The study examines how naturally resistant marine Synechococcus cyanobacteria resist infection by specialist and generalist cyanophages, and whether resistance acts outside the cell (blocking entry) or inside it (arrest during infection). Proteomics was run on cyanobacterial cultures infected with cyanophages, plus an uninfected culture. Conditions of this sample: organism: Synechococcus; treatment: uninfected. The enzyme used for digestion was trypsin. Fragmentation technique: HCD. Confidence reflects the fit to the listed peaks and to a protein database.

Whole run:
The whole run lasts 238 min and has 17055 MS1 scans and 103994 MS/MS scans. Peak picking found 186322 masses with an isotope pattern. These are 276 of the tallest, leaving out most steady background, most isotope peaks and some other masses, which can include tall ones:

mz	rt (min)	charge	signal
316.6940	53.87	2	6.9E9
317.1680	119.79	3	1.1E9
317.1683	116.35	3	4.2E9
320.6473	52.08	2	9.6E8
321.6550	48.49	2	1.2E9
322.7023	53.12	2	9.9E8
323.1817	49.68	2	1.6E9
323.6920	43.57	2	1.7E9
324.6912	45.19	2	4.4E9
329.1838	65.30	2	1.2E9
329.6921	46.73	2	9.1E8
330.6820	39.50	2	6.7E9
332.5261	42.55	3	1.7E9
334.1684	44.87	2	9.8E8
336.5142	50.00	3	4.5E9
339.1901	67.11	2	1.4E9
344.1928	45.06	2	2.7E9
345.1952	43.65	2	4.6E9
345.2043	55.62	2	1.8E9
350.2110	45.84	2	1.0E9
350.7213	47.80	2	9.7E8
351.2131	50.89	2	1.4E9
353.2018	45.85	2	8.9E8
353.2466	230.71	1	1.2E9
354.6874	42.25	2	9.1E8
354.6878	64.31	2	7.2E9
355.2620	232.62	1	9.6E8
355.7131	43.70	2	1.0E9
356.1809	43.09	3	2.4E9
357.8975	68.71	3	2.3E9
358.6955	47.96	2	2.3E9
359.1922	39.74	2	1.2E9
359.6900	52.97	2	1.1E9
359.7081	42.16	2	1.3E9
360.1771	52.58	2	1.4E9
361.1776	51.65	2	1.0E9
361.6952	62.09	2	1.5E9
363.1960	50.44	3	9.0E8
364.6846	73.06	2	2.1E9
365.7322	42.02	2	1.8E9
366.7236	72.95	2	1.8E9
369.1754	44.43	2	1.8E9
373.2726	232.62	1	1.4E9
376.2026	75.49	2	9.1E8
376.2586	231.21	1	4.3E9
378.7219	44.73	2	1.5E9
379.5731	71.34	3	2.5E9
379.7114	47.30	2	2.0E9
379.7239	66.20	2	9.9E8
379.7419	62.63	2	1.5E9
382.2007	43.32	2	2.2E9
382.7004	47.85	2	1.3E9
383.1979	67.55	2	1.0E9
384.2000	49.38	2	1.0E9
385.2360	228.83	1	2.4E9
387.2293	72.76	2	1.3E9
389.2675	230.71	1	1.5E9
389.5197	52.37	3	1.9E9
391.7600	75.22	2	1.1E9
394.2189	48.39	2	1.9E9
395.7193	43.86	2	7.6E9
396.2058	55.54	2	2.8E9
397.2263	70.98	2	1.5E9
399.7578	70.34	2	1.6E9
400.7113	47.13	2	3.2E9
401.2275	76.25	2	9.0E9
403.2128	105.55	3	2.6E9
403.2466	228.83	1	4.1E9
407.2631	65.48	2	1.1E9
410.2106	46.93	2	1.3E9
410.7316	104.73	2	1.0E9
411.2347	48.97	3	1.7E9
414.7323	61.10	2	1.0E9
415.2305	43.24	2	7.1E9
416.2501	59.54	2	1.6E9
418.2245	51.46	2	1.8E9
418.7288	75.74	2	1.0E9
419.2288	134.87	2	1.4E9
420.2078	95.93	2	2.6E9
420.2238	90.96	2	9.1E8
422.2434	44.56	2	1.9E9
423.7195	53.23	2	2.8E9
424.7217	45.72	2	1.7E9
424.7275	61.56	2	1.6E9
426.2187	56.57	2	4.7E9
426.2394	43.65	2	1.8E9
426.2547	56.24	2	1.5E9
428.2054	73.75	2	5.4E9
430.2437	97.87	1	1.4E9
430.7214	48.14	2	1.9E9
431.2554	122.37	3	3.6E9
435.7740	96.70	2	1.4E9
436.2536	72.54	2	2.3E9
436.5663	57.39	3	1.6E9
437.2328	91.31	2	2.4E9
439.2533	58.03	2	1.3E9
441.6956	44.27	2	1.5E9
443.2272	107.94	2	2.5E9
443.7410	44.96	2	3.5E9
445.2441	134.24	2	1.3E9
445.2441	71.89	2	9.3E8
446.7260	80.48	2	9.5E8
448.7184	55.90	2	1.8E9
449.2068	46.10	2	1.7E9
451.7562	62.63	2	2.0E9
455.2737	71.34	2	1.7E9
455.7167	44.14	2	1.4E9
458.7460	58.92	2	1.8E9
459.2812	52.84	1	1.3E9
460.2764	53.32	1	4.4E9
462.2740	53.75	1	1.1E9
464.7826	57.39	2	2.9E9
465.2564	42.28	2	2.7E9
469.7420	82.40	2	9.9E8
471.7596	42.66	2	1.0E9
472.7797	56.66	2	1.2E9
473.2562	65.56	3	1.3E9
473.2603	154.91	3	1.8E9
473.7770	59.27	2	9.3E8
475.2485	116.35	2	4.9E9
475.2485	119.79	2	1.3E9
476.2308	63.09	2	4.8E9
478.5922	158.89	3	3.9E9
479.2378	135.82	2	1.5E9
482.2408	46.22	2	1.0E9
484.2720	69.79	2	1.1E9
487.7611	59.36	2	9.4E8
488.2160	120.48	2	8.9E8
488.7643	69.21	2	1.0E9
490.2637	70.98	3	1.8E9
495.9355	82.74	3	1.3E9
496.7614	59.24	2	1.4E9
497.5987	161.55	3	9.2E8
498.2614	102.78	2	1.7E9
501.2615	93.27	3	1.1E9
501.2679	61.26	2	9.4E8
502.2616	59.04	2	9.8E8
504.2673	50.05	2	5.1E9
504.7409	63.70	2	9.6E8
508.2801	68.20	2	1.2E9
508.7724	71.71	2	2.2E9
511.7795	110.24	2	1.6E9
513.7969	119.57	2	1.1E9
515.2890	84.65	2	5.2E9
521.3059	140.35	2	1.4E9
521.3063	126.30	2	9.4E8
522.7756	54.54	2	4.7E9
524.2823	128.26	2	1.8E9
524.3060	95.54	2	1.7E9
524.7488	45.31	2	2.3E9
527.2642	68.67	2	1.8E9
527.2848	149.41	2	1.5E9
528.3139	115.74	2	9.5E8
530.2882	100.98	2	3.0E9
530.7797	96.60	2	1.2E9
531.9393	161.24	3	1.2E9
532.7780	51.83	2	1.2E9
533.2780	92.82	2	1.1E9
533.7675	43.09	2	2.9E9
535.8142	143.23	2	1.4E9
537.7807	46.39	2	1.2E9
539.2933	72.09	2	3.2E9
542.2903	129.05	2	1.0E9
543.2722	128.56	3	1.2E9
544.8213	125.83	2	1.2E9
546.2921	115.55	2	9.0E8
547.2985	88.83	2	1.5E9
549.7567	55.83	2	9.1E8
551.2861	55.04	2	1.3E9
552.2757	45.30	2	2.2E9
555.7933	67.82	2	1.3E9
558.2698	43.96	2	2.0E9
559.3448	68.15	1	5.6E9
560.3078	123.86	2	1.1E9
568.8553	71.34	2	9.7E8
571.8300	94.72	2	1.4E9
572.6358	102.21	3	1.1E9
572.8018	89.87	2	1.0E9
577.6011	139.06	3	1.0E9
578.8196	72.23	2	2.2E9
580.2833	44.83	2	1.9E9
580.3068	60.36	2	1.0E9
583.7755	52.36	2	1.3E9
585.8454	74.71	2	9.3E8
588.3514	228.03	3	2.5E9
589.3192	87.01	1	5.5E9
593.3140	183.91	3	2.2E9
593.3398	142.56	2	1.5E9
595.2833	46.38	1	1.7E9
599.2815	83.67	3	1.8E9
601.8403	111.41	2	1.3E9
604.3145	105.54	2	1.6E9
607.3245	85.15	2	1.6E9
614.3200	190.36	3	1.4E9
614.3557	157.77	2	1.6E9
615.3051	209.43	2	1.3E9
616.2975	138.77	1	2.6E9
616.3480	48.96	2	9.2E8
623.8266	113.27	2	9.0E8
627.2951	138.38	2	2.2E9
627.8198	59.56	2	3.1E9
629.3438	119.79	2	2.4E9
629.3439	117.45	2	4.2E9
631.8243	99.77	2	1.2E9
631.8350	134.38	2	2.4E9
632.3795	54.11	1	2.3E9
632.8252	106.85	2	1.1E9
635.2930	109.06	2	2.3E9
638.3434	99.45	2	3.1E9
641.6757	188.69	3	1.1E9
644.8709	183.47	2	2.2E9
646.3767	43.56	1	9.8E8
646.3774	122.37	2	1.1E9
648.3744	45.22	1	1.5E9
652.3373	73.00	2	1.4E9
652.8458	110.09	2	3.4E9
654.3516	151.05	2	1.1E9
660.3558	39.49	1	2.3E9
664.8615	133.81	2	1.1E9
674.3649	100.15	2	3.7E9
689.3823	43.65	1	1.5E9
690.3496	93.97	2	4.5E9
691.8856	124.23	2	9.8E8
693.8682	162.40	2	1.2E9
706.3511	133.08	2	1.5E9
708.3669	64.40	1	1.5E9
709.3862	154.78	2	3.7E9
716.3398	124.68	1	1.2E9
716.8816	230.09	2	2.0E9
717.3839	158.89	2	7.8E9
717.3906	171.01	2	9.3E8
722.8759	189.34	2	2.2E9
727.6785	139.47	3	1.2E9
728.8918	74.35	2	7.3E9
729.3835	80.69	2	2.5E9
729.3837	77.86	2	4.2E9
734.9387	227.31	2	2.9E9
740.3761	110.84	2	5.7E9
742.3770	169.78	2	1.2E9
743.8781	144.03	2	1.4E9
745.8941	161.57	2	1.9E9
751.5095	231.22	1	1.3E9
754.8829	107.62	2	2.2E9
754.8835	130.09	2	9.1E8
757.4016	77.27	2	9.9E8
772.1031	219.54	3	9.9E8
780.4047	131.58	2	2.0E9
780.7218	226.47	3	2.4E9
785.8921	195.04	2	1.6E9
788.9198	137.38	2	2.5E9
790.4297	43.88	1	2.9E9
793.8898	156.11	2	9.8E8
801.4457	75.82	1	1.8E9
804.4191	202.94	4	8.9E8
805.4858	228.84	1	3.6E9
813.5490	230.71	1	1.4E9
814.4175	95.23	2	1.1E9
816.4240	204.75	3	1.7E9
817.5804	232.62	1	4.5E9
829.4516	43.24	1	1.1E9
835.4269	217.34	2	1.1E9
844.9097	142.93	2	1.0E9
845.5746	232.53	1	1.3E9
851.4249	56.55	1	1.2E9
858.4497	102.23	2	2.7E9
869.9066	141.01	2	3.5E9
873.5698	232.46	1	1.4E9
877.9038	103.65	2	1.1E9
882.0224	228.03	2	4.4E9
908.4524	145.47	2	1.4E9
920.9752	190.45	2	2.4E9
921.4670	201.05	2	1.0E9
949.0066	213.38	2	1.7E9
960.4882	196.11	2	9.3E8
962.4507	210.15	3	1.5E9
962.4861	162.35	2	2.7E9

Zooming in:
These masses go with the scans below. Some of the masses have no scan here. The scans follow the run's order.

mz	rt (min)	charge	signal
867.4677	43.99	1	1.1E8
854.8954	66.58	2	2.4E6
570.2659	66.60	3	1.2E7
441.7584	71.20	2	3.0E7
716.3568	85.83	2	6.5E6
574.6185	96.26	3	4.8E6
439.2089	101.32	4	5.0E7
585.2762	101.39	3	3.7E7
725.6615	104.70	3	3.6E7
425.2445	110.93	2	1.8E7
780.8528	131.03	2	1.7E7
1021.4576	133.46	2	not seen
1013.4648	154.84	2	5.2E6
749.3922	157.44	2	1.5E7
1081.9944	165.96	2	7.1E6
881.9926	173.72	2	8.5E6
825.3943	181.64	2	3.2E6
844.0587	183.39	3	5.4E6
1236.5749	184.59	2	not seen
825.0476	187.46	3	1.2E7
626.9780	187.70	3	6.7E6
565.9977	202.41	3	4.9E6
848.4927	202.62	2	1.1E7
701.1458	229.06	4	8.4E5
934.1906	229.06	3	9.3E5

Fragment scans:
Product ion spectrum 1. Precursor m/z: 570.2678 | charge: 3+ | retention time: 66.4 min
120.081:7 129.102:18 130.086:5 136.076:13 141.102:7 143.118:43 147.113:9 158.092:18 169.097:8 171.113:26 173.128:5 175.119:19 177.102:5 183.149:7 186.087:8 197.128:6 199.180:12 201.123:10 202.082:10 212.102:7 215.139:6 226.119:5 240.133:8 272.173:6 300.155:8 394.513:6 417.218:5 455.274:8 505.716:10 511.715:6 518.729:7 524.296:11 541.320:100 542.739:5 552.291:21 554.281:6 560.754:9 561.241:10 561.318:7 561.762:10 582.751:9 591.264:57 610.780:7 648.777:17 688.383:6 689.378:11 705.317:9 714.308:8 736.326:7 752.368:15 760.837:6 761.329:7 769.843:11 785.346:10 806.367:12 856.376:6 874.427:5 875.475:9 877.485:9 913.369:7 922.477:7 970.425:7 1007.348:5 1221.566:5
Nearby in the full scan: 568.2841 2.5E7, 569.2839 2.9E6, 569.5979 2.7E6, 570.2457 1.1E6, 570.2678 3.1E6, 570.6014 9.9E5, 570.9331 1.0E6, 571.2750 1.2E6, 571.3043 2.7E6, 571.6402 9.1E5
Peaks accounted for:
175.119  y1 +R
417.218  y3 +QN
554.281  y4 +H
714.308  y5 +C[+57.0215]
785.346  y6 +A
856.376  y7 +A
970.425  y8 +N
542.739  y9²⁺ +N
591.264  y10²⁺ +P
648.777  y11²⁺ +D
705.317  y12²⁺ +L
769.843  y13²⁺ +E
171.113  b2 +AV
300.155  b3 +E
158.092  y1-NH3
582.751  y10-NH3²⁺
760.837  y13-H2O²⁺
761.329  y13-NH3²⁺
143.118  a2
Putative peptide: AVELDPNNAAC[+57.0215]HQNR
Probability correct: 99%

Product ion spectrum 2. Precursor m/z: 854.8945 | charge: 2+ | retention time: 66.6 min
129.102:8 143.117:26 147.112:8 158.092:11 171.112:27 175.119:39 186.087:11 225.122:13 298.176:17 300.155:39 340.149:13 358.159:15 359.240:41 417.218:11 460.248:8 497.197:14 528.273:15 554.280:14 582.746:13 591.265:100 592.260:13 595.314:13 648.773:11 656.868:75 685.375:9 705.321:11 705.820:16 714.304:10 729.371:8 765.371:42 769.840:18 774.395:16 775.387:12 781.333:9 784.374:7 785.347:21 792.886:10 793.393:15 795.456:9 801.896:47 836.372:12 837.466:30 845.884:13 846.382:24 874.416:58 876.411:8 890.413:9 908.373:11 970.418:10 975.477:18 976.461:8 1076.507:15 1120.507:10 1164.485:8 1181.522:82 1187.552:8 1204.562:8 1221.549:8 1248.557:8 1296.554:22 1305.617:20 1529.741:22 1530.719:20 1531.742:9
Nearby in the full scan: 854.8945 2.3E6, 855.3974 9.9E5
Same neutral mass as scan 1, at another charge and at about the same time. Recurring here: that scan's y4, y5, y6, y8, y10²⁺, y11²⁺, y12²⁺ and y13²⁺.
Peaks accounted for:
175.119  y1 +R
417.218  y3 +QN
554.280  y4 +H
714.304  y5 +C[+57.0215]
785.347  y6 +A
970.418  y8 +NA
1181.522  y10 +PN
591.265  y10²⁺
1296.554  y11 +D
648.773  y11²⁺
705.321  y12²⁺ +L
769.840  y13²⁺ +E
171.112  b2 +AV
300.155  b3 +E
528.273  b5 +LD
158.092  y1-NH3
1164.485  y10-NH3
582.746  y10-NH3²⁺
836.372  b8-NH3
143.117  a2
845.884  precursor-H2O²⁺
846.382  precursor-NH3²⁺
186.087  internal NA
340.149  internal ELD-H2O
358.159  internal ELD
705.820  y12²⁺ iso1
Putative peptide: AVELDPNNAAC[+57.0215]HQNR
Probability correct: 99%

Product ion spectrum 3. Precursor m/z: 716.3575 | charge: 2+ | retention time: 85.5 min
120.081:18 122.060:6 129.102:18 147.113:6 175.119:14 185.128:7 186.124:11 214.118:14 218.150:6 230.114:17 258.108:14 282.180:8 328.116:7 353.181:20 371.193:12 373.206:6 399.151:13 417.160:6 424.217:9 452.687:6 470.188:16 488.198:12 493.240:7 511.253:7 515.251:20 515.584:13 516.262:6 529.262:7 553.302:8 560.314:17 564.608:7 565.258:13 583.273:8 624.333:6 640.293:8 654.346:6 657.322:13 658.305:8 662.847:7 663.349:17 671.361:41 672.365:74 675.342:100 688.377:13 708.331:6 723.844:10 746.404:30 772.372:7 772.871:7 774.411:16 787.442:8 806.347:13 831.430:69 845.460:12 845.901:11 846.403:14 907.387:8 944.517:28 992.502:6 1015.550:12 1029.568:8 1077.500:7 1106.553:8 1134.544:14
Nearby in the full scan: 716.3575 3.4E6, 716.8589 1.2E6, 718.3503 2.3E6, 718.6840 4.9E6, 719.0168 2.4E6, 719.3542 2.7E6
Peaks accounted for:
175.119  y1 +R
675.342  y7
774.411  y8 +V
831.430  y9 +G
944.517  y10 +L
1015.550  y11 +A
417.160  b4
488.198  b5 +A
658.305  b7 +LG
328.116  b3-H2O
399.151  b4-H2O
470.188  b5-H2O
583.273  b6-H2O
640.293  b7-H2O
258.108  internal DAA
371.193  internal DAAL
Putative peptide: ETDAALGVPTGSASR
Probability correct: 40%

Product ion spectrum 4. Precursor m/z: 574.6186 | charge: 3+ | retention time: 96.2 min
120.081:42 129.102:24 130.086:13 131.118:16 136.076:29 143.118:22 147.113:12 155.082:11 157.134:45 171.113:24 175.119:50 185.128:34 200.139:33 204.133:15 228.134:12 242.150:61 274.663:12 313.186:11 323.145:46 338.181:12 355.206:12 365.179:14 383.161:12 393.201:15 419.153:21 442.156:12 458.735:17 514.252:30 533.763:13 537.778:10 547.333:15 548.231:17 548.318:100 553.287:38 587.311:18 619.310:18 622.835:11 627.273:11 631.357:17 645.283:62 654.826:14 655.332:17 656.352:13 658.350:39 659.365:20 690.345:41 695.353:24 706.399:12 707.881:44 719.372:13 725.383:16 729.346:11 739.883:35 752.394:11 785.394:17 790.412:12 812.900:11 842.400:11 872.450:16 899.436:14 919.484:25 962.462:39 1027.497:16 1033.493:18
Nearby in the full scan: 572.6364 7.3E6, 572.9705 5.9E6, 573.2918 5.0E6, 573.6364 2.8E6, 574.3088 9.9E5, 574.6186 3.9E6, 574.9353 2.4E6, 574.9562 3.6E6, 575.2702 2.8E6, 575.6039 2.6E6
Peaks accounted for:
175.119  y1 +R
338.181  y2 +Y
548.318  y4 +PL
274.663  y4²⁺
695.353  y5 +M[+15.9949]
812.900  y14²⁺
355.206  b3 +PTR
656.352  b6 +PGF
785.394  b7 +E
393.201  b7²⁺
899.436  b9 +GG
1027.497  b10 +Q
514.252  b10²⁺
631.357  y5-CH4SO
171.113  a2
553.287  precursor-CH4SO³⁺
120.081  imm(F)
136.076  imm(Y)
Putative peptide: PTRPGFEGGQM[+15.9949]PLYR
Probability correct: 99%

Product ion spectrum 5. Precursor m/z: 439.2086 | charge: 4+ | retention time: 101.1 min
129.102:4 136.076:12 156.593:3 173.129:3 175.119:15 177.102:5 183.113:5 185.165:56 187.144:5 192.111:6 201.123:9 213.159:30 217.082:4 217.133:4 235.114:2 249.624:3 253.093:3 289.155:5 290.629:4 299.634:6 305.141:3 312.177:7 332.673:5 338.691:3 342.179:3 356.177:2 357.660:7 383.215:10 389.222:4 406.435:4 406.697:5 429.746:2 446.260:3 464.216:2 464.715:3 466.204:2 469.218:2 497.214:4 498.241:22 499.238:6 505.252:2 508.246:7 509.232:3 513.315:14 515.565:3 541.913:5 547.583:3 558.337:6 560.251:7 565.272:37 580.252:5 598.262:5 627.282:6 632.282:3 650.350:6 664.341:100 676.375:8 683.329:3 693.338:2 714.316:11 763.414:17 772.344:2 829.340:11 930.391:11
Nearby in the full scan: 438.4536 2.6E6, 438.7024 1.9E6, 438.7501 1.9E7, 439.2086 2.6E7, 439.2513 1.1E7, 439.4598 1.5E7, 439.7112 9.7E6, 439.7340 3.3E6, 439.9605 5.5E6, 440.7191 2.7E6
Peaks accounted for:
175.119  y1 +R
312.177  y2 +H
156.593  y2²⁺
383.215  y3 +A
192.111  y3²⁺
498.241  y4 +D
249.624  y4²⁺
627.282  y5 +E
714.316  y6 +S
357.660  y6²⁺
829.340  y7 +D
930.391  y8 +T
466.204  y12³⁺
772.344  y13²⁺ +F
547.583  y14³⁺ +P
356.177  b6²⁺
305.141  y5-H2O²⁺
632.282  y11-H2O²⁺
693.338  b6-H2O
497.214  internal PFDH
598.262  internal PFDHT
Putative peptide: IPFDHTLTDSEDAHR
Probability correct: 99%

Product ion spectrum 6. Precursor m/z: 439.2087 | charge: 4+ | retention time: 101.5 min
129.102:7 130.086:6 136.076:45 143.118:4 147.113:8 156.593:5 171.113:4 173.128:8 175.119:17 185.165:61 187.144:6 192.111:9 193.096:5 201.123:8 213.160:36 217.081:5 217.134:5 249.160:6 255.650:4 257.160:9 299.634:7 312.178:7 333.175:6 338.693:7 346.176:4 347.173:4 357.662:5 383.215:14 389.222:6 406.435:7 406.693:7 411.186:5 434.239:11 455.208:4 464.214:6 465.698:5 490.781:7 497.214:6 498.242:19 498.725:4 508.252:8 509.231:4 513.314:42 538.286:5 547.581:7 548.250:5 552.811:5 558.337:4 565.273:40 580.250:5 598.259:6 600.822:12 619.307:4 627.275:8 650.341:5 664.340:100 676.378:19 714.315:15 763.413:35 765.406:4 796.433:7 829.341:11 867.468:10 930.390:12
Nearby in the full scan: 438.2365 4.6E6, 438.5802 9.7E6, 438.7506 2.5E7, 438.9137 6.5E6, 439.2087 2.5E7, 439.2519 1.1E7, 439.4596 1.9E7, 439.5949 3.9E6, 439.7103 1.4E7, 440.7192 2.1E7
Same precursor as scan 5 and at about the same time. Recurring here: scan 5's y3, y3²⁺, y4, y6, y6²⁺, y7, y8 and y14³⁺.
Peaks accounted for:
175.119  y1 +R
312.178  y2 +H
156.593  y2²⁺
383.215  y3 +A
192.111  y3²⁺
498.242  y4 +D
714.315  y6 +SE
357.662  y6²⁺
829.341  y7 +D
930.390  y8 +T
465.698  y8²⁺
547.581  y14³⁺
347.173  b6-H2O²⁺
Putative peptide: IPFDHTLTDSEDAHR
Probability correct: 99%

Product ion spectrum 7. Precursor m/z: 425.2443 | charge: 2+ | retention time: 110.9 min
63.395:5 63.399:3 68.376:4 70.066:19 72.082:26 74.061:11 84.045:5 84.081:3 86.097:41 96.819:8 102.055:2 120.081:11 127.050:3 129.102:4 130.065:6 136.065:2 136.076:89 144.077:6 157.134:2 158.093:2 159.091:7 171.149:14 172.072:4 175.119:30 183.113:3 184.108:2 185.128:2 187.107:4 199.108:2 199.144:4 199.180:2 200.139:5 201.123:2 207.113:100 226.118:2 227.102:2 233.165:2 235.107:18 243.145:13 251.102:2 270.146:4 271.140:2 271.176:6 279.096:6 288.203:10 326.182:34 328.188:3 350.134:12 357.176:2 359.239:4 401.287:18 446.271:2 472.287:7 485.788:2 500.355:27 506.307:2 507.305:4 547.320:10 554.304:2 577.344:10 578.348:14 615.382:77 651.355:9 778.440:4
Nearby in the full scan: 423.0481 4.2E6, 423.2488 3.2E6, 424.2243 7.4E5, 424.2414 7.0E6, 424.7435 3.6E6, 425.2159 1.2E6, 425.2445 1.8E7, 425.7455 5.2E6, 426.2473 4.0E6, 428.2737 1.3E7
Peaks accounted for:
175.119  y1 +R
288.203  y2 +L
401.287  y3 +L
500.355  y4 +V
615.382  y5 +D
778.440  y6 +Y
235.107  b2 +AY
350.134  b3 +D
158.093  y1-NH3
271.176  y2-NH3
207.113  a2
251.102  internal YD-CO
279.096  internal YD
328.188  internal DVL
72.082  imm(V)
86.097  imm(L/I)
136.076  imm(Y)
Putative peptide: AYDVLLR
Probability correct: 99%

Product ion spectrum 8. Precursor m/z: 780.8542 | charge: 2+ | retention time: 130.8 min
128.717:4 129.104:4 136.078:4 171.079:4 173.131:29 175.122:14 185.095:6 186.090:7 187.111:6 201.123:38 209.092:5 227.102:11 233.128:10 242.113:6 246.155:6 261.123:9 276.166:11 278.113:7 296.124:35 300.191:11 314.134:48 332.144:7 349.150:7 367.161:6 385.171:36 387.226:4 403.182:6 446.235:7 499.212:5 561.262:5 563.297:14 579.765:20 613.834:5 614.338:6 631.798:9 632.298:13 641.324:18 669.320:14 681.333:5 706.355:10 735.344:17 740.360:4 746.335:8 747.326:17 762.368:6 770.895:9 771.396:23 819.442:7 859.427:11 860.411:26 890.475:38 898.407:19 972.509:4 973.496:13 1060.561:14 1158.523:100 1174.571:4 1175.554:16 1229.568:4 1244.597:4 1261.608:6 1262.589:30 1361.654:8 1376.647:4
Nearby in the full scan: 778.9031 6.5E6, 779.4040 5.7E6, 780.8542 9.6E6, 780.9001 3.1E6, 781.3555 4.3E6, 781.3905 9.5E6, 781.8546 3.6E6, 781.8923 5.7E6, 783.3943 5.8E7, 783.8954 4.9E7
Peaks accounted for:
563.297  y5
735.344  y7 +GD
898.407  y8 +Y
1158.523  y10 +PY
579.765  y10²⁺
1229.568  y11 +A
332.144  b3 +[+42.0106]-TTS
403.182  b4 +A
227.102  b2-H2O
314.134  b3-H2O
385.171  b4-H2O
136.078  imm(Y)
Putative peptide: [+42.0106]-TTSAPYYGDSAVMR
Probability correct: 90%
Likely co-fragmented peptide: SIVSNSIINADAEAR [z=2] - b2 201.123, y2 246.155, b3 300.191, b4 387.226, y4 446.235, y5 561.262, y6 632.298, y8 859.427, y9 972.509

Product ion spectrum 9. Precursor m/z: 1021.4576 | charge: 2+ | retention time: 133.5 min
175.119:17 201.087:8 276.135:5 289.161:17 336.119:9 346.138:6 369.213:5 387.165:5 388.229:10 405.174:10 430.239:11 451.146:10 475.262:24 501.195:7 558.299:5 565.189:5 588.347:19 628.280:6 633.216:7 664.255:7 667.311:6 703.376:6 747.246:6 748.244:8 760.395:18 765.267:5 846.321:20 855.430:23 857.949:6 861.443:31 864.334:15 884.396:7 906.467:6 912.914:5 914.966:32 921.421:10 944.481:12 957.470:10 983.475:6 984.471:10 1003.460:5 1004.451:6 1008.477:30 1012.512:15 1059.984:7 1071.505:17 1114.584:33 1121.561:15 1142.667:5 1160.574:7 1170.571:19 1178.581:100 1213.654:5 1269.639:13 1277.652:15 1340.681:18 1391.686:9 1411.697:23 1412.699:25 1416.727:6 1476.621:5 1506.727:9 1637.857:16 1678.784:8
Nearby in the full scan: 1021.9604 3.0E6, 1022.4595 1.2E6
Peaks accounted for:
175.119  y1 +R
289.161  y2 +N
388.229  y3 +V
475.262  y4 +S
588.347  y5 +L
703.376  y6 +D
760.395  y7 +G
861.443  y8 +T
1008.477  y9 +M[+15.9949]
1121.561  y10 +L
1178.581  y11 +G
1277.652  y12 +V
1391.686  y13 +N
1506.727  y14 +D
921.421  y17²⁺ +YGD
201.087  b2 +EA
765.267  b7
864.334  b8 +V
944.481  y9-CH4SO
1114.584  y11-CH4SO
1160.574  y11-H2O
1213.654  y12-CH4SO
912.914  y17-NH3²⁺
346.138  b3-H2O
633.216  b6-H2O
748.244  b7-NH3
846.321  b8-H2O
336.119  internal YGD
451.146  internal YGDD
Putative peptide: EAYGDDNVGLM[+15.9949]TGDLSVNR
Probability correct: 99%

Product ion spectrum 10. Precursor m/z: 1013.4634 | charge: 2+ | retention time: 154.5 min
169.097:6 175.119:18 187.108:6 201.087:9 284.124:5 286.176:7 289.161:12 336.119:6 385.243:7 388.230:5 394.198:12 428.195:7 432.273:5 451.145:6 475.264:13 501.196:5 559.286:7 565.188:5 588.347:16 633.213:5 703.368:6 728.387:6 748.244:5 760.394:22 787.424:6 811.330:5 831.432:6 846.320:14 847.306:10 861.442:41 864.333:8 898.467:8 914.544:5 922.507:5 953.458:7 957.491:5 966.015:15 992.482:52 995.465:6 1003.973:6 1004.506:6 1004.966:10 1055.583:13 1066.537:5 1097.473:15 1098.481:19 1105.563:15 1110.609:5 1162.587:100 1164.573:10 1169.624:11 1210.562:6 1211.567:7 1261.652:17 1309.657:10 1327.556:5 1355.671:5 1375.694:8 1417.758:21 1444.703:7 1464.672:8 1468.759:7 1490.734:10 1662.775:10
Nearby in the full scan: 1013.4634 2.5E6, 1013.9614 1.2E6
Compared with scan 9, this peptide measures about 15.99 Da lighter. Recurring here: that scan's y1, y2, y3, y4, y5, y6, y7 and y8. Shifted by that mass: that scan's y9 to 992.482, y10 to 1105.563, y11 to 1162.587, y12 to 1261.652, y13 to 1375.694.
Peaks accounted for:
175.119  y1 +R
289.161  y2 +N
388.230  y3 +V
475.264  y4 +S
588.347  y5 +L
703.368  y6 +D
760.394  y7 +G
861.442  y8 +T
992.482  y9 +M
1105.563  y10 +L
1162.587  y11 +G
1261.652  y12 +V
1375.694  y13 +N
1490.734  y14 +D
1662.775  y16 +GD
201.087  b2 +EA
864.333  b8
633.213  b6-H2O
748.244  b7-NH3
846.320  b8-H2O
847.306  b8-NH3
169.097  internal SV-H2O
187.108  internal SV
336.119  internal YGD
451.145  internal YGDD
Putative peptide: EAYGDDNVGLMTGDLSVNR
Probability correct: 99%

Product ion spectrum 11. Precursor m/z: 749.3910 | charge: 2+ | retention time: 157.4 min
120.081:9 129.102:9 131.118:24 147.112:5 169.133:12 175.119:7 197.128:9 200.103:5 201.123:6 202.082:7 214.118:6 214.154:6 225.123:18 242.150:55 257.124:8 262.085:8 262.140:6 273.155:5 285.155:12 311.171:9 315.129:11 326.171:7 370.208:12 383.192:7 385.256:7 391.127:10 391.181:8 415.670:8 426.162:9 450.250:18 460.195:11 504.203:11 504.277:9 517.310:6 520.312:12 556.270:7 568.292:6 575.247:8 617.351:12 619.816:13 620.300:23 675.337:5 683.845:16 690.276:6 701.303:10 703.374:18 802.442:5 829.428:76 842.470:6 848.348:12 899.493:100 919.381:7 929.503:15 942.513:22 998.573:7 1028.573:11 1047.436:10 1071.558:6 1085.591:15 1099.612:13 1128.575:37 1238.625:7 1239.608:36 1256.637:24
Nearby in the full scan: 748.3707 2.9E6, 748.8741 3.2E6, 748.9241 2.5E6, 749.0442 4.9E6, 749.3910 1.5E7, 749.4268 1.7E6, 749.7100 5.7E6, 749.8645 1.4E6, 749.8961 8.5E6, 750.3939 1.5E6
Peaks accounted for:
147.112  y1 +K
262.140  y2 +D
391.181  y3 +E
617.351  y5 +IL
829.428  y7 +PD
942.513  y8 +I
1071.558  y9 +E
1128.575  y10 +G
1256.637  y11 +Q
242.150  b2 +IQ
370.208  b3 +Q
556.270  b5 +GE
129.102  y1-H2O
1238.625  y11-H2O
1239.608  y11-NH3
619.816  y11-H2O²⁺
683.845  y12-H2O²⁺
225.123  b2-NH3
214.154  a2
257.124  internal QQ
315.129  internal QGE
326.171  internal IPD
568.292  internal PDILE
Putative peptide: IQQGEIPDILEDK
Probability correct: 99%
Likely co-fragmented peptide: GGVALAVSSEAGLPIR [z=2] - y1 175.119, b3 214.118, b4 285.155, y3 385.256, y8 842.470, y9 929.503, y10 1028.573, y11 1099.612

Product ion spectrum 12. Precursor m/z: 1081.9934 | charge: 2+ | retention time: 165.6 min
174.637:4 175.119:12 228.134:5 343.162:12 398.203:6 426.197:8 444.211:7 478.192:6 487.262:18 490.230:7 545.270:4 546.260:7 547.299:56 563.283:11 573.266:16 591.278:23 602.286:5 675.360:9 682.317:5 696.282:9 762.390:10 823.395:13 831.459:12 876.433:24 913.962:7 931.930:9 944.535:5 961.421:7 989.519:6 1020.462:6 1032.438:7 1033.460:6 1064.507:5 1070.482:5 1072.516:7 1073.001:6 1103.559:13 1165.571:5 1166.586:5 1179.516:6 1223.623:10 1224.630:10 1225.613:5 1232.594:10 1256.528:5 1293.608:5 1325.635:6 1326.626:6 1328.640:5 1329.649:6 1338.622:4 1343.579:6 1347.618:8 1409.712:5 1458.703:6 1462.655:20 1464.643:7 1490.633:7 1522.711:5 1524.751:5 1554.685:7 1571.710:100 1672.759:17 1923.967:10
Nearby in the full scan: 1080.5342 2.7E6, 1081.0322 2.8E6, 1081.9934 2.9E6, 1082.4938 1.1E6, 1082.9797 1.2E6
Peaks accounted for:
175.119  y1 +R
487.262  y4 +PQS
602.286  y5 +D
961.421  y9
1032.438  y10 +A
1179.516  y11 +F
1522.711  y14 +TQ[+0.9840]L
931.930  y18²⁺
1073.001  precursor-NH3²⁺
Putative peptide: ADLPDGATQ[+0.9840]LFAGC[+57.0215]AADPQSR as its M+1 isotope
Probability correct: 80%

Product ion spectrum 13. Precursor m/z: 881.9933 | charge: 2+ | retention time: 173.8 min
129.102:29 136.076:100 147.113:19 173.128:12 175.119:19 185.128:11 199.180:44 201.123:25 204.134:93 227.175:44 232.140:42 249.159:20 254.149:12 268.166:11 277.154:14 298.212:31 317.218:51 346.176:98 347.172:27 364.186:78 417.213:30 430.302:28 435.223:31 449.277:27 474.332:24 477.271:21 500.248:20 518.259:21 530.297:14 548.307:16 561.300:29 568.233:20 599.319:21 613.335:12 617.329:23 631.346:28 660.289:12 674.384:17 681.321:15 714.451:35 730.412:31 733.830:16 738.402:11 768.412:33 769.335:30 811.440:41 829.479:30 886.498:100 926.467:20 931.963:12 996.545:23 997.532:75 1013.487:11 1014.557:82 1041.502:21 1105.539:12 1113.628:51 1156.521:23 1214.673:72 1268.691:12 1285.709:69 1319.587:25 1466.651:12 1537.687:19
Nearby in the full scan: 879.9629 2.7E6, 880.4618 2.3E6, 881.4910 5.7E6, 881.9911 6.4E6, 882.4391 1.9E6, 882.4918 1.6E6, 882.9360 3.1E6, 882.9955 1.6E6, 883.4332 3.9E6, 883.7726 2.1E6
Peaks accounted for:
147.113  y1 +K
204.134  y2 +G
317.218  y3 +I
430.302  y4 +L
714.451  y7 +GNL
829.479  y8 +N[+0.9840]
886.498  y9 +G
1014.557  y10 +Q
1113.628  y11 +V
1214.673  y12 +T
1285.709  y13 +A
201.123  b2 +LS
364.186  b3 +Y
477.271  b4 +I
548.307  b5 +A
129.102  y1-H2O
997.532  y10-NH3
1268.691  y13-NH3
346.176  b3-H2O
530.297  b5-H2O
631.346  b6-H2O
730.412  b7-H2O
173.128  a2
449.277  a4
185.128  internal IA
199.180  internal LL-CO
227.175  internal LL
249.159  internal YI-CO
277.154  internal YI
435.223  internal SYIA
136.076  imm(Y)
Putative peptide: LSYIATVQGN[+0.9840]GNLLIGK as its M+1 isotope
Probability correct: 90%

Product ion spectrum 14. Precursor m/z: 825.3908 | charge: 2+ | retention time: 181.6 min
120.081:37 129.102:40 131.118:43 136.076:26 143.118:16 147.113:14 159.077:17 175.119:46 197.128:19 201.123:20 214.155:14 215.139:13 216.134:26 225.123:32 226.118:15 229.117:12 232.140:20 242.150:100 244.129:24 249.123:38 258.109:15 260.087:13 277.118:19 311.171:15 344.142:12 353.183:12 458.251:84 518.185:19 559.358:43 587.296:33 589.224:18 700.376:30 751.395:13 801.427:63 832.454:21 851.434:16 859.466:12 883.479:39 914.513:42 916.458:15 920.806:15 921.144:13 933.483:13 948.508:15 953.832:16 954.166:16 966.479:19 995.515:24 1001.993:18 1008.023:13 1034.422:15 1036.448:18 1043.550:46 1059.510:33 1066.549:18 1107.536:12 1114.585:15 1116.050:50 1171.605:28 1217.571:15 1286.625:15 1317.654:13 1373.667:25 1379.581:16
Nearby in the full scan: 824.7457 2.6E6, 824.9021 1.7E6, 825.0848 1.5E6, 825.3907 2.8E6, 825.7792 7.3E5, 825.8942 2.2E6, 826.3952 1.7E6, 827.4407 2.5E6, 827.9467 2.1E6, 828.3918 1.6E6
Peaks accounted for:
175.119  y1 +R
458.251  y3 +PW
587.296  y4 +E
700.376  y5 +L
801.427  y6 +T
914.513  y7 +L
1043.550  y8 +E
1114.585  y9 +A
1171.605  y10 +G
1286.625  y11 +D
1373.667  y12 +S
277.118  b2 +EF
518.185  b5-H2O
589.224  b6-H2O
249.123  a2
258.109  internal GAE
260.087  internal SDG
120.081  imm(F)
Putative peptide: EFSDGAELTLEPWR
Probability correct: 99%

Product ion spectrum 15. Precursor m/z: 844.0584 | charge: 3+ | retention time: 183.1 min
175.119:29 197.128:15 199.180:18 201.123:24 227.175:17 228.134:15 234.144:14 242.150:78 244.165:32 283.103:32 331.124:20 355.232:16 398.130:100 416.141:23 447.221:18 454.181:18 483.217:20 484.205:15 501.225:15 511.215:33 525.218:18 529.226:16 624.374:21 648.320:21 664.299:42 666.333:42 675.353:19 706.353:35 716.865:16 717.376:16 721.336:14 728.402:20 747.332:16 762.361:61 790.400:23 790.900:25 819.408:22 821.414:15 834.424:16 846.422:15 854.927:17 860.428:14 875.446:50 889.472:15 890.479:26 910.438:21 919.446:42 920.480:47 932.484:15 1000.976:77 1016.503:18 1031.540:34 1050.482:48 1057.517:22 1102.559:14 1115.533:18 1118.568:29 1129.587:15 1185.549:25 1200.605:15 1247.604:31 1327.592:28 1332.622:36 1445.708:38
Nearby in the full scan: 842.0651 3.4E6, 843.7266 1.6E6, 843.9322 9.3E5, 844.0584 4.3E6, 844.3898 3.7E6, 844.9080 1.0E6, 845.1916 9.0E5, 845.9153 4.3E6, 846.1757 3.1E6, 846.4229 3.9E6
Peaks accounted for:
234.144  y2 +SK
648.320  y6
762.361  y7 +N
875.446  y8 +I
1031.540  y10 +GV
1118.568  y11 +S
1247.604  y12 +E
790.900  y14²⁺ +FK[+58.0055]
1115.533  y19²⁺
416.141  b4
529.226  b5 +L
283.103  b3-H2O
398.130  b4-H2O
511.215  b5-H2O
Putative peptide: EGNDLYEEFK[+58.0055]ESGVINADDLSK
Probability correct: 40%

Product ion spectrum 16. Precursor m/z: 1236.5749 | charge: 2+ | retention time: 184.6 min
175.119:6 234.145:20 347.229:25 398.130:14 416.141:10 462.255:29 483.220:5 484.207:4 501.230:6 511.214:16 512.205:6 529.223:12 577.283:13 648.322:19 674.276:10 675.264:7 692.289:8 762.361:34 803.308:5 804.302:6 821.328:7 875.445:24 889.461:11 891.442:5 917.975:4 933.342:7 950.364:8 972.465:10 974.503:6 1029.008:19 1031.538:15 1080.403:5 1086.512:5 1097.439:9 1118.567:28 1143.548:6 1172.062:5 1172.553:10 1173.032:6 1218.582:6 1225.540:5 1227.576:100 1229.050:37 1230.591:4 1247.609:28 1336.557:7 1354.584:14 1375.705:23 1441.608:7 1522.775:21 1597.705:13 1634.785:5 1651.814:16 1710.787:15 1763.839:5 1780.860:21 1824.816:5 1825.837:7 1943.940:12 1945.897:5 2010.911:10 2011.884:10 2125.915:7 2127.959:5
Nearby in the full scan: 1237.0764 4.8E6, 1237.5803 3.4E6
Peaks accounted for:
234.145  y2 +SK
347.229  y3 +L
462.255  y4 +D
577.283  y5 +D
648.322  y6 +A
762.361  y7 +N
875.445  y8 +I
1031.538  y10 +GV
1118.567  y11 +S
1247.609  y12 +E
1375.705  y13 +K
1522.775  y14 +F
1651.814  y15 +E
1780.860  y16 +E
1943.940  y17 +Y
972.465  y17²⁺
1029.008  y18²⁺ +L
1086.512  y19²⁺ +D
1143.548  y20²⁺ +N
1172.062  y21²⁺ +G
416.141  b4
529.223  b5 +L
692.289  b6 +Y
821.328  b7 +E
950.364  b8 +E
1097.439  b9 +F
1225.540  b10 +K
1354.584  b11 +E
1441.608  b12 +S
1597.705  b14 +GV
1710.787  b15 +I
1824.816  b16 +N
2010.911  b18 +AD
2125.915  b19 +D
1230.591  y12-NH3
1634.785  y15-NH3
1763.839  y16-NH3
398.130  b4-H2O
511.214  b5-H2O
674.276  b6-H2O
675.264  b6-NH3
804.302  b7-NH3
933.342  b8-NH3
1080.403  b9-NH3
1336.557  b11-H2O
501.230  a5
1227.576  precursor-H2O²⁺
Putative peptide: EGNDLYEEFKESGVINADDLSK
Probability correct: 99%

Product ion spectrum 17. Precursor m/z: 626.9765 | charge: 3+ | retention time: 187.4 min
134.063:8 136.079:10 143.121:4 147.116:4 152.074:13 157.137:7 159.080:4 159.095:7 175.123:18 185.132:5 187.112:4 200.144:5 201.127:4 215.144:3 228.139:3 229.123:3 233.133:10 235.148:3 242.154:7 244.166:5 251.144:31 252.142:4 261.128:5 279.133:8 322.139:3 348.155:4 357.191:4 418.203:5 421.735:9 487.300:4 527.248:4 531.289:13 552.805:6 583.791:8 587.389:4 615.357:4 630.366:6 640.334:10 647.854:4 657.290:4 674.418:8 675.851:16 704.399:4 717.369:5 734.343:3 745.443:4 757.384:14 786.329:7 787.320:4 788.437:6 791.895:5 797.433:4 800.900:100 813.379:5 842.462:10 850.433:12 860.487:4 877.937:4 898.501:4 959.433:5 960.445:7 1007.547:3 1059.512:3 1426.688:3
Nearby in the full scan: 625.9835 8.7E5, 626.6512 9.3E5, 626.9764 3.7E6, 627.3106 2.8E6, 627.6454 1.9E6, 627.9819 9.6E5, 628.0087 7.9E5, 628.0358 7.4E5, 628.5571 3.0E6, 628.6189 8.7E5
Peaks accounted for:
587.389  y5
674.418  y6 +S
745.443  y7 +A
860.487  y8 +D
357.191  b3 +GLW
842.462  y8-H2O
421.735  y8-H2O²⁺
Putative peptide: GLWVC[+57.0215]GDSAADASSVLLR as its M+2 isotope
Probability correct: 85%

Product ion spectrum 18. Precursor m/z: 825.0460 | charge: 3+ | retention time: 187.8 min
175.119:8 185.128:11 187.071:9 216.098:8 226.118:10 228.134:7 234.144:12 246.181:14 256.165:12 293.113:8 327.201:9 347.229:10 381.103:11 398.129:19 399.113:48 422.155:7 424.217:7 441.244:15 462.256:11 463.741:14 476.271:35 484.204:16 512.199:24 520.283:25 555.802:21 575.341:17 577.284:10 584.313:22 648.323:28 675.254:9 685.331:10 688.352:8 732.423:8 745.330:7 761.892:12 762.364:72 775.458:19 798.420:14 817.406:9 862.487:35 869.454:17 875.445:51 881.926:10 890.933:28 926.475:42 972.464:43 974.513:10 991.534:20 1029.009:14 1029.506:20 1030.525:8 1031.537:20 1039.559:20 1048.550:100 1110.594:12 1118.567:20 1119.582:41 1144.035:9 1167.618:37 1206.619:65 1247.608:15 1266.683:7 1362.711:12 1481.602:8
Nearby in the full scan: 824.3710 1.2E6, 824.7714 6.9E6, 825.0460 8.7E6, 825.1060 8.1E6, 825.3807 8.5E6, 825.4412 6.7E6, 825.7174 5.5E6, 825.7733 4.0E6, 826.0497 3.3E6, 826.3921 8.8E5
Relative to scan 16, the neutral mass is about 0.98 Da heavier. The peaks in common include scan 16's y6, y7, y8, y10, y11, y12, y17²⁺ and y18²⁺. Shifted by that mass, divided by the ion's charge: that scan's y20²⁺ to 1144.035.
Peaks accounted for:
234.144  y2 +SK
347.229  y3 +L
462.256  y4 +D
577.284  y5 +D
648.323  y6 +A
762.364  y7 +N
875.445  y8 +I
974.513  y9 +V
1031.537  y10 +G
1118.567  y11 +S
1247.608  y12 +E
688.352  y13²⁺ +K
761.892  y14²⁺ +F
890.933  y16²⁺ +EE
972.464  y17²⁺ +Y
1029.009  y18²⁺ +L
1144.035  y20²⁺ +N[+0.9840]D
187.071  b2 +EG
745.330  y7-NH3
817.406  y15-H2O²⁺
881.926  y16-H2O²⁺
399.113  b4-H2O
512.199  b5-H2O
675.254  b6-H2O
1481.602  b13-H2O
327.201  internal VIN
422.155  internal YEE
1029.506  y18²⁺ iso1
Putative peptide: EGN[+0.9840]DLYEEFKESGVINADDLSK
Probability correct: 95%

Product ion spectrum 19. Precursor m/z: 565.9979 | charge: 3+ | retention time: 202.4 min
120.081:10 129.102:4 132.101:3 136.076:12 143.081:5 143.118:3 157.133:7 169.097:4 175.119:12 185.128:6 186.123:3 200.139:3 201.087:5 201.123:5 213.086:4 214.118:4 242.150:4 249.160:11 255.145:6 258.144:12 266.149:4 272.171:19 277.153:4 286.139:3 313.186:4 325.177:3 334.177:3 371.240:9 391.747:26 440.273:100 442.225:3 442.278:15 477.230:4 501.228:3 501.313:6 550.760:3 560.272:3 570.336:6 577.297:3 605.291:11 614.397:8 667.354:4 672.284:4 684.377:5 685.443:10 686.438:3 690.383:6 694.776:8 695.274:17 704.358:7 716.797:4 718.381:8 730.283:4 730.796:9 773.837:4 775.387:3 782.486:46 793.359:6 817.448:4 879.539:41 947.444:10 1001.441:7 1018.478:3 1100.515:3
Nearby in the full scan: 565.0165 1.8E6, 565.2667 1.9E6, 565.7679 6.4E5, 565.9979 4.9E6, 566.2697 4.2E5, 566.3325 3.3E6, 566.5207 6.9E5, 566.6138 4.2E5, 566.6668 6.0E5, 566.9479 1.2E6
Peaks accounted for:
175.119  y1 +R
501.313  y4 +LNV
614.397  y5 +L
782.486  y7 +PA
391.747  y7²⁺
879.539  y8 +P
440.273  y8²⁺
277.153  b2 +YI
477.230  b4 +AE
605.291  b6 +AG
718.381  b7 +L
817.448  b8 +V
249.160  a2
577.297  a6
690.383  a7
157.133  internal IA-CO
169.097  internal PA
185.128  internal IA
186.123  internal NV-CO
201.087  internal AE
214.118  internal NV
242.150  internal AGL
266.149  internal PPA
136.076  imm(Y)
Putative peptide: YIAEAGLVPPALLNVR
Probability correct: 99%

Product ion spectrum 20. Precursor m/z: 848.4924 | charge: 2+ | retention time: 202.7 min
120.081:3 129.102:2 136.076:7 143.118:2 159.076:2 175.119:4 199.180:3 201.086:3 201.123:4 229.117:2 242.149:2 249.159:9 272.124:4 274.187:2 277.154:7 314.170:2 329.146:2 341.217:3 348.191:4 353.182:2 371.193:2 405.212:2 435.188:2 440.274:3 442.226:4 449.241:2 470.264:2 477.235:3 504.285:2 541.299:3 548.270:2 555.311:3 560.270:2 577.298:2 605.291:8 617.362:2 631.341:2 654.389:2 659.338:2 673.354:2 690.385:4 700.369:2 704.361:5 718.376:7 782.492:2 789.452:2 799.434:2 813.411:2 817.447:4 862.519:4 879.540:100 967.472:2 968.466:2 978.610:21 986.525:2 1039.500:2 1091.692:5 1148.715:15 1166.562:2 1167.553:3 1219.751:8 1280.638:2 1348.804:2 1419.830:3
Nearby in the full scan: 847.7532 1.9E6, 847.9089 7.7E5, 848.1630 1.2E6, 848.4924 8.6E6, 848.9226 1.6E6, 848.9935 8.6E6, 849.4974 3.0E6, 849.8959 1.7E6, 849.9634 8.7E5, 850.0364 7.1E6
The same neutral mass as scan 19, in a different charge state and at about the same time. Recurring here: that scan's b4, b6, b7, b8, y1, y7, y8 and y8²⁺.
Peaks accounted for:
175.119  y1 +R
274.187  y2 +V
782.492  y7
879.540  y8 +P
440.274  y8²⁺
978.610  y9 +V
1091.692  y10 +L
1148.715  y11 +G
1219.751  y12 +A
1348.804  y13 +E
1419.830  y14 +A
277.154  b2 +YI
348.191  b3 +A
477.235  b4 +E
548.270  b5 +A
605.291  b6 +G
718.376  b7 +L
817.447  b8 +V
862.519  y8-NH3
700.369  b7-H2O
799.434  b8-H2O
249.159  a2
449.241  a4
577.298  a6
690.385  a7
789.452  a8
201.086  internal AE
242.149  internal AGL
272.124  internal AEA
314.170  internal IAE
329.146  internal AEAG
341.217  internal LLN
371.193  internal EAGL
136.076  imm(Y)
Putative peptide: YIAEAGLVPPALLNVR
Probability correct: 99%

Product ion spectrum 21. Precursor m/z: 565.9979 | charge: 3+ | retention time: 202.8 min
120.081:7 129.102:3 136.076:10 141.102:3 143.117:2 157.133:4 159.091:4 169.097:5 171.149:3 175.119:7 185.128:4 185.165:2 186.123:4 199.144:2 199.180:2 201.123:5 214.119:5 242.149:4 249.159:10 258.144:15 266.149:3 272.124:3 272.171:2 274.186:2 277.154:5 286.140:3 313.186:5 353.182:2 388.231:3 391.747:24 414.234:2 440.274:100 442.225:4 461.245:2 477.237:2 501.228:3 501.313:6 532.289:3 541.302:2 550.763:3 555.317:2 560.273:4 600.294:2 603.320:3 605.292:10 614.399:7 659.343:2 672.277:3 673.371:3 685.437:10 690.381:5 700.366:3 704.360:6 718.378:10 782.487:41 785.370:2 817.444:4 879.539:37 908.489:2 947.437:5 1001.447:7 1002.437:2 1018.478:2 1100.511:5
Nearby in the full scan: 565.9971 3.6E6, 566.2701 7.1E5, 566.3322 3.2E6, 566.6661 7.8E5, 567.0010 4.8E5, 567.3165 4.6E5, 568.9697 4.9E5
Same precursor as scan 19 and at about the same time. The peaks in common include that scan's b8, y1, y4, y5, y7, y7²⁺, y8 and y8²⁺.
Peaks accounted for:
175.119  y1 +R
274.186  y2 +V
388.231  y3 +N
501.313  y4 +L
614.399  y5 +L
685.437  y6 +A
782.487  y7 +P
391.747  y7²⁺
879.539  y8 +P
440.274  y8²⁺
277.154  b2 +YI
477.237  b4 +AE
605.292  b6 +AG
718.378  b7 +L
817.444  b8 +V
700.366  b7-H2O
249.159  a2
690.381  a7
141.102  internal PA-CO
157.133  internal IA-CO
169.097  internal PA
185.128  internal IA
186.123  internal NV-CO
214.119  internal NV
242.149  internal AGL
266.149  internal PPA
272.124  internal AEA
136.076  imm(Y)
Putative peptide: YIAEAGLVPPALLNVR
Probability correct: 99%

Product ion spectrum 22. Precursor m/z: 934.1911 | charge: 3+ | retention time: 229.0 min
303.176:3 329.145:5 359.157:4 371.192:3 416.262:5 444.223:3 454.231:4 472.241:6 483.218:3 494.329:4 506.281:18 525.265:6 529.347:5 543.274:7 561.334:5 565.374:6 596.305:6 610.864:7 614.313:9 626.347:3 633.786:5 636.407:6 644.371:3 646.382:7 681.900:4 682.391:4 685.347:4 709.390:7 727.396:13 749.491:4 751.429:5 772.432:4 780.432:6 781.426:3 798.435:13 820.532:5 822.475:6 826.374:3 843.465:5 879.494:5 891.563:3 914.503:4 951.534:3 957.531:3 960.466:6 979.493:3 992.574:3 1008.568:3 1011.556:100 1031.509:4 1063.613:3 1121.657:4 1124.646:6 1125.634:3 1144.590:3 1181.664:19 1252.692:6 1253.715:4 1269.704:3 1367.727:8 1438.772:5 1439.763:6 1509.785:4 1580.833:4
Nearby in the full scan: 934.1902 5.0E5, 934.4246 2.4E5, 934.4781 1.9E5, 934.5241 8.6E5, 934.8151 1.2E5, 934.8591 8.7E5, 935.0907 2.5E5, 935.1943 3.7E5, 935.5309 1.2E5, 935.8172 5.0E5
Peaks accounted for:
303.176  y2 +QR
416.262  y3 +L
529.347  y4 +I
644.371  y5 +D
772.432  y6 +Q
843.465  y7 +A
914.503  y8 +A
1011.556  y9 +P
506.281  y9²⁺
1124.646  y10 +L
1181.664  y11 +G
1252.692  y12 +A
1367.727  y13 +D
1438.772  y14 +A
1509.785  y15 +A
1580.833  y16 +A
359.157  b4
472.241  b5 +L
543.274  b6 +A
614.313  b7 +A
727.396  b8 +L
798.435  b9 +A
1008.568  b11 +PL
1121.657  b12 +L
454.231  b5-H2O
525.265  b6-H2O
596.305  b7-H2O
709.390  b8-H2O
780.432  b9-H2O
329.145  internal AAAD
371.192  internal AADL
483.218  internal PAAQD
494.329  internal PLLVA
565.374  internal PLLVAA
1439.763  y14 iso1
Putative peptide: TAADLAALAPLLVAAADAGLPAAQDILQR
Probability correct: 99%

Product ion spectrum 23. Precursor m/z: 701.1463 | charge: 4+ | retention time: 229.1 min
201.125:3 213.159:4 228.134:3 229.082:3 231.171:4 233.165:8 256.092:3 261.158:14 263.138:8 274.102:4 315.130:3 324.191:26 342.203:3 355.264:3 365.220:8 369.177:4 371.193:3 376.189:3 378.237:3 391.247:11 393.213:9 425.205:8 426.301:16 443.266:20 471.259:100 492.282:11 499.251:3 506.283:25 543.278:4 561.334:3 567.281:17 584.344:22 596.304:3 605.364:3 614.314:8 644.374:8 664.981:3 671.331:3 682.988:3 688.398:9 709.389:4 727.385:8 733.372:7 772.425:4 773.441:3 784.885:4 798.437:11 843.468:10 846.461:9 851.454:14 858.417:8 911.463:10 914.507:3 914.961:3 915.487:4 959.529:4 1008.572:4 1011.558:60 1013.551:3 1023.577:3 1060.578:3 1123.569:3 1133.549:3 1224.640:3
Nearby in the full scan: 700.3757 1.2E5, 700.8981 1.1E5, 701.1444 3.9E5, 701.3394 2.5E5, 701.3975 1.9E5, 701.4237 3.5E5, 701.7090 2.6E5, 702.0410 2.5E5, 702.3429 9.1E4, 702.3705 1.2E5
Peaks accounted for:
644.374  y5
772.425  y6 +Q
843.468  y7 +A
914.507  y8 +A
1011.558  y9 +P
506.283  y9²⁺
543.278  b6
614.314  b7 +A
798.437  b9 +LA
1008.572  b11 +PL
596.304  b7-H2O
709.389  b8-H2O
315.130  internal AQD
342.203  internal DIL
371.193  internal AADL
Putative peptide: TAADLAALAPLLVAAADAGLPAAQDILQR as its M+1 isotope
Probability correct: 90%

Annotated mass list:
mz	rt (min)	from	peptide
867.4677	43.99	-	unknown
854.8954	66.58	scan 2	AVELDPNNAAC[+57.0215]HQNR
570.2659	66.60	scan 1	AVELDPNNAAC[+57.0215]HQNR
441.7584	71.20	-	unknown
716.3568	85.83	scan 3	ETDAALGVPTGSASR (only a guess)
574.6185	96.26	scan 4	PTRPGFEGGQM[+15.9949]PLYR
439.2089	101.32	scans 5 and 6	IPFDHTLTDSEDAHR
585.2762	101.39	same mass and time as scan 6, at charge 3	IPFDHTLTDSEDAHR
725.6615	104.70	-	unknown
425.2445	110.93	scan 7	AYDVLLR
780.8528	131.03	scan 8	[+42.0106]-TTSAPYYGDSAVMR
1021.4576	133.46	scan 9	EAYGDDNVGLM[+15.9949]TGDLSVNR
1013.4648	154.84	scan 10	EAYGDDNVGLMTGDLSVNR
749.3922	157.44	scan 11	IQQGEIPDILEDK
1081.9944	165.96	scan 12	ADLPDGATQ[+0.9840]LFAGC[+57.0215]AADPQSR as its M+1 isotope (uncertain)
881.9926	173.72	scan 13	LSYIATVQGN[+0.9840]GNLLIGK as its M+1 isotope
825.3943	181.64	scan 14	EFSDGAELTLEPWR
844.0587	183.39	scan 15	EGNDLYEEFK[+58.0055]ESGVINADDLSK (only a guess)
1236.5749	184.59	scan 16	EGNDLYEEFKESGVINADDLSK
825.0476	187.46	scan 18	EGN[+0.9840]DLYEEFKESGVINADDLSK
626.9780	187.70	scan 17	GLWVC[+57.0215]GDSAADASSVLLR as its M+2 isotope
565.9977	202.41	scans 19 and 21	YIAEAGLVPPALLNVR
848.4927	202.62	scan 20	YIAEAGLVPPALLNVR
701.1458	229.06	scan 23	TAADLAALAPLLVAAADAGLPAAQDILQR as its M+1 isotope
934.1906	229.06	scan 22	TAADLAALAPLLVAAADAGLPAAQDILQR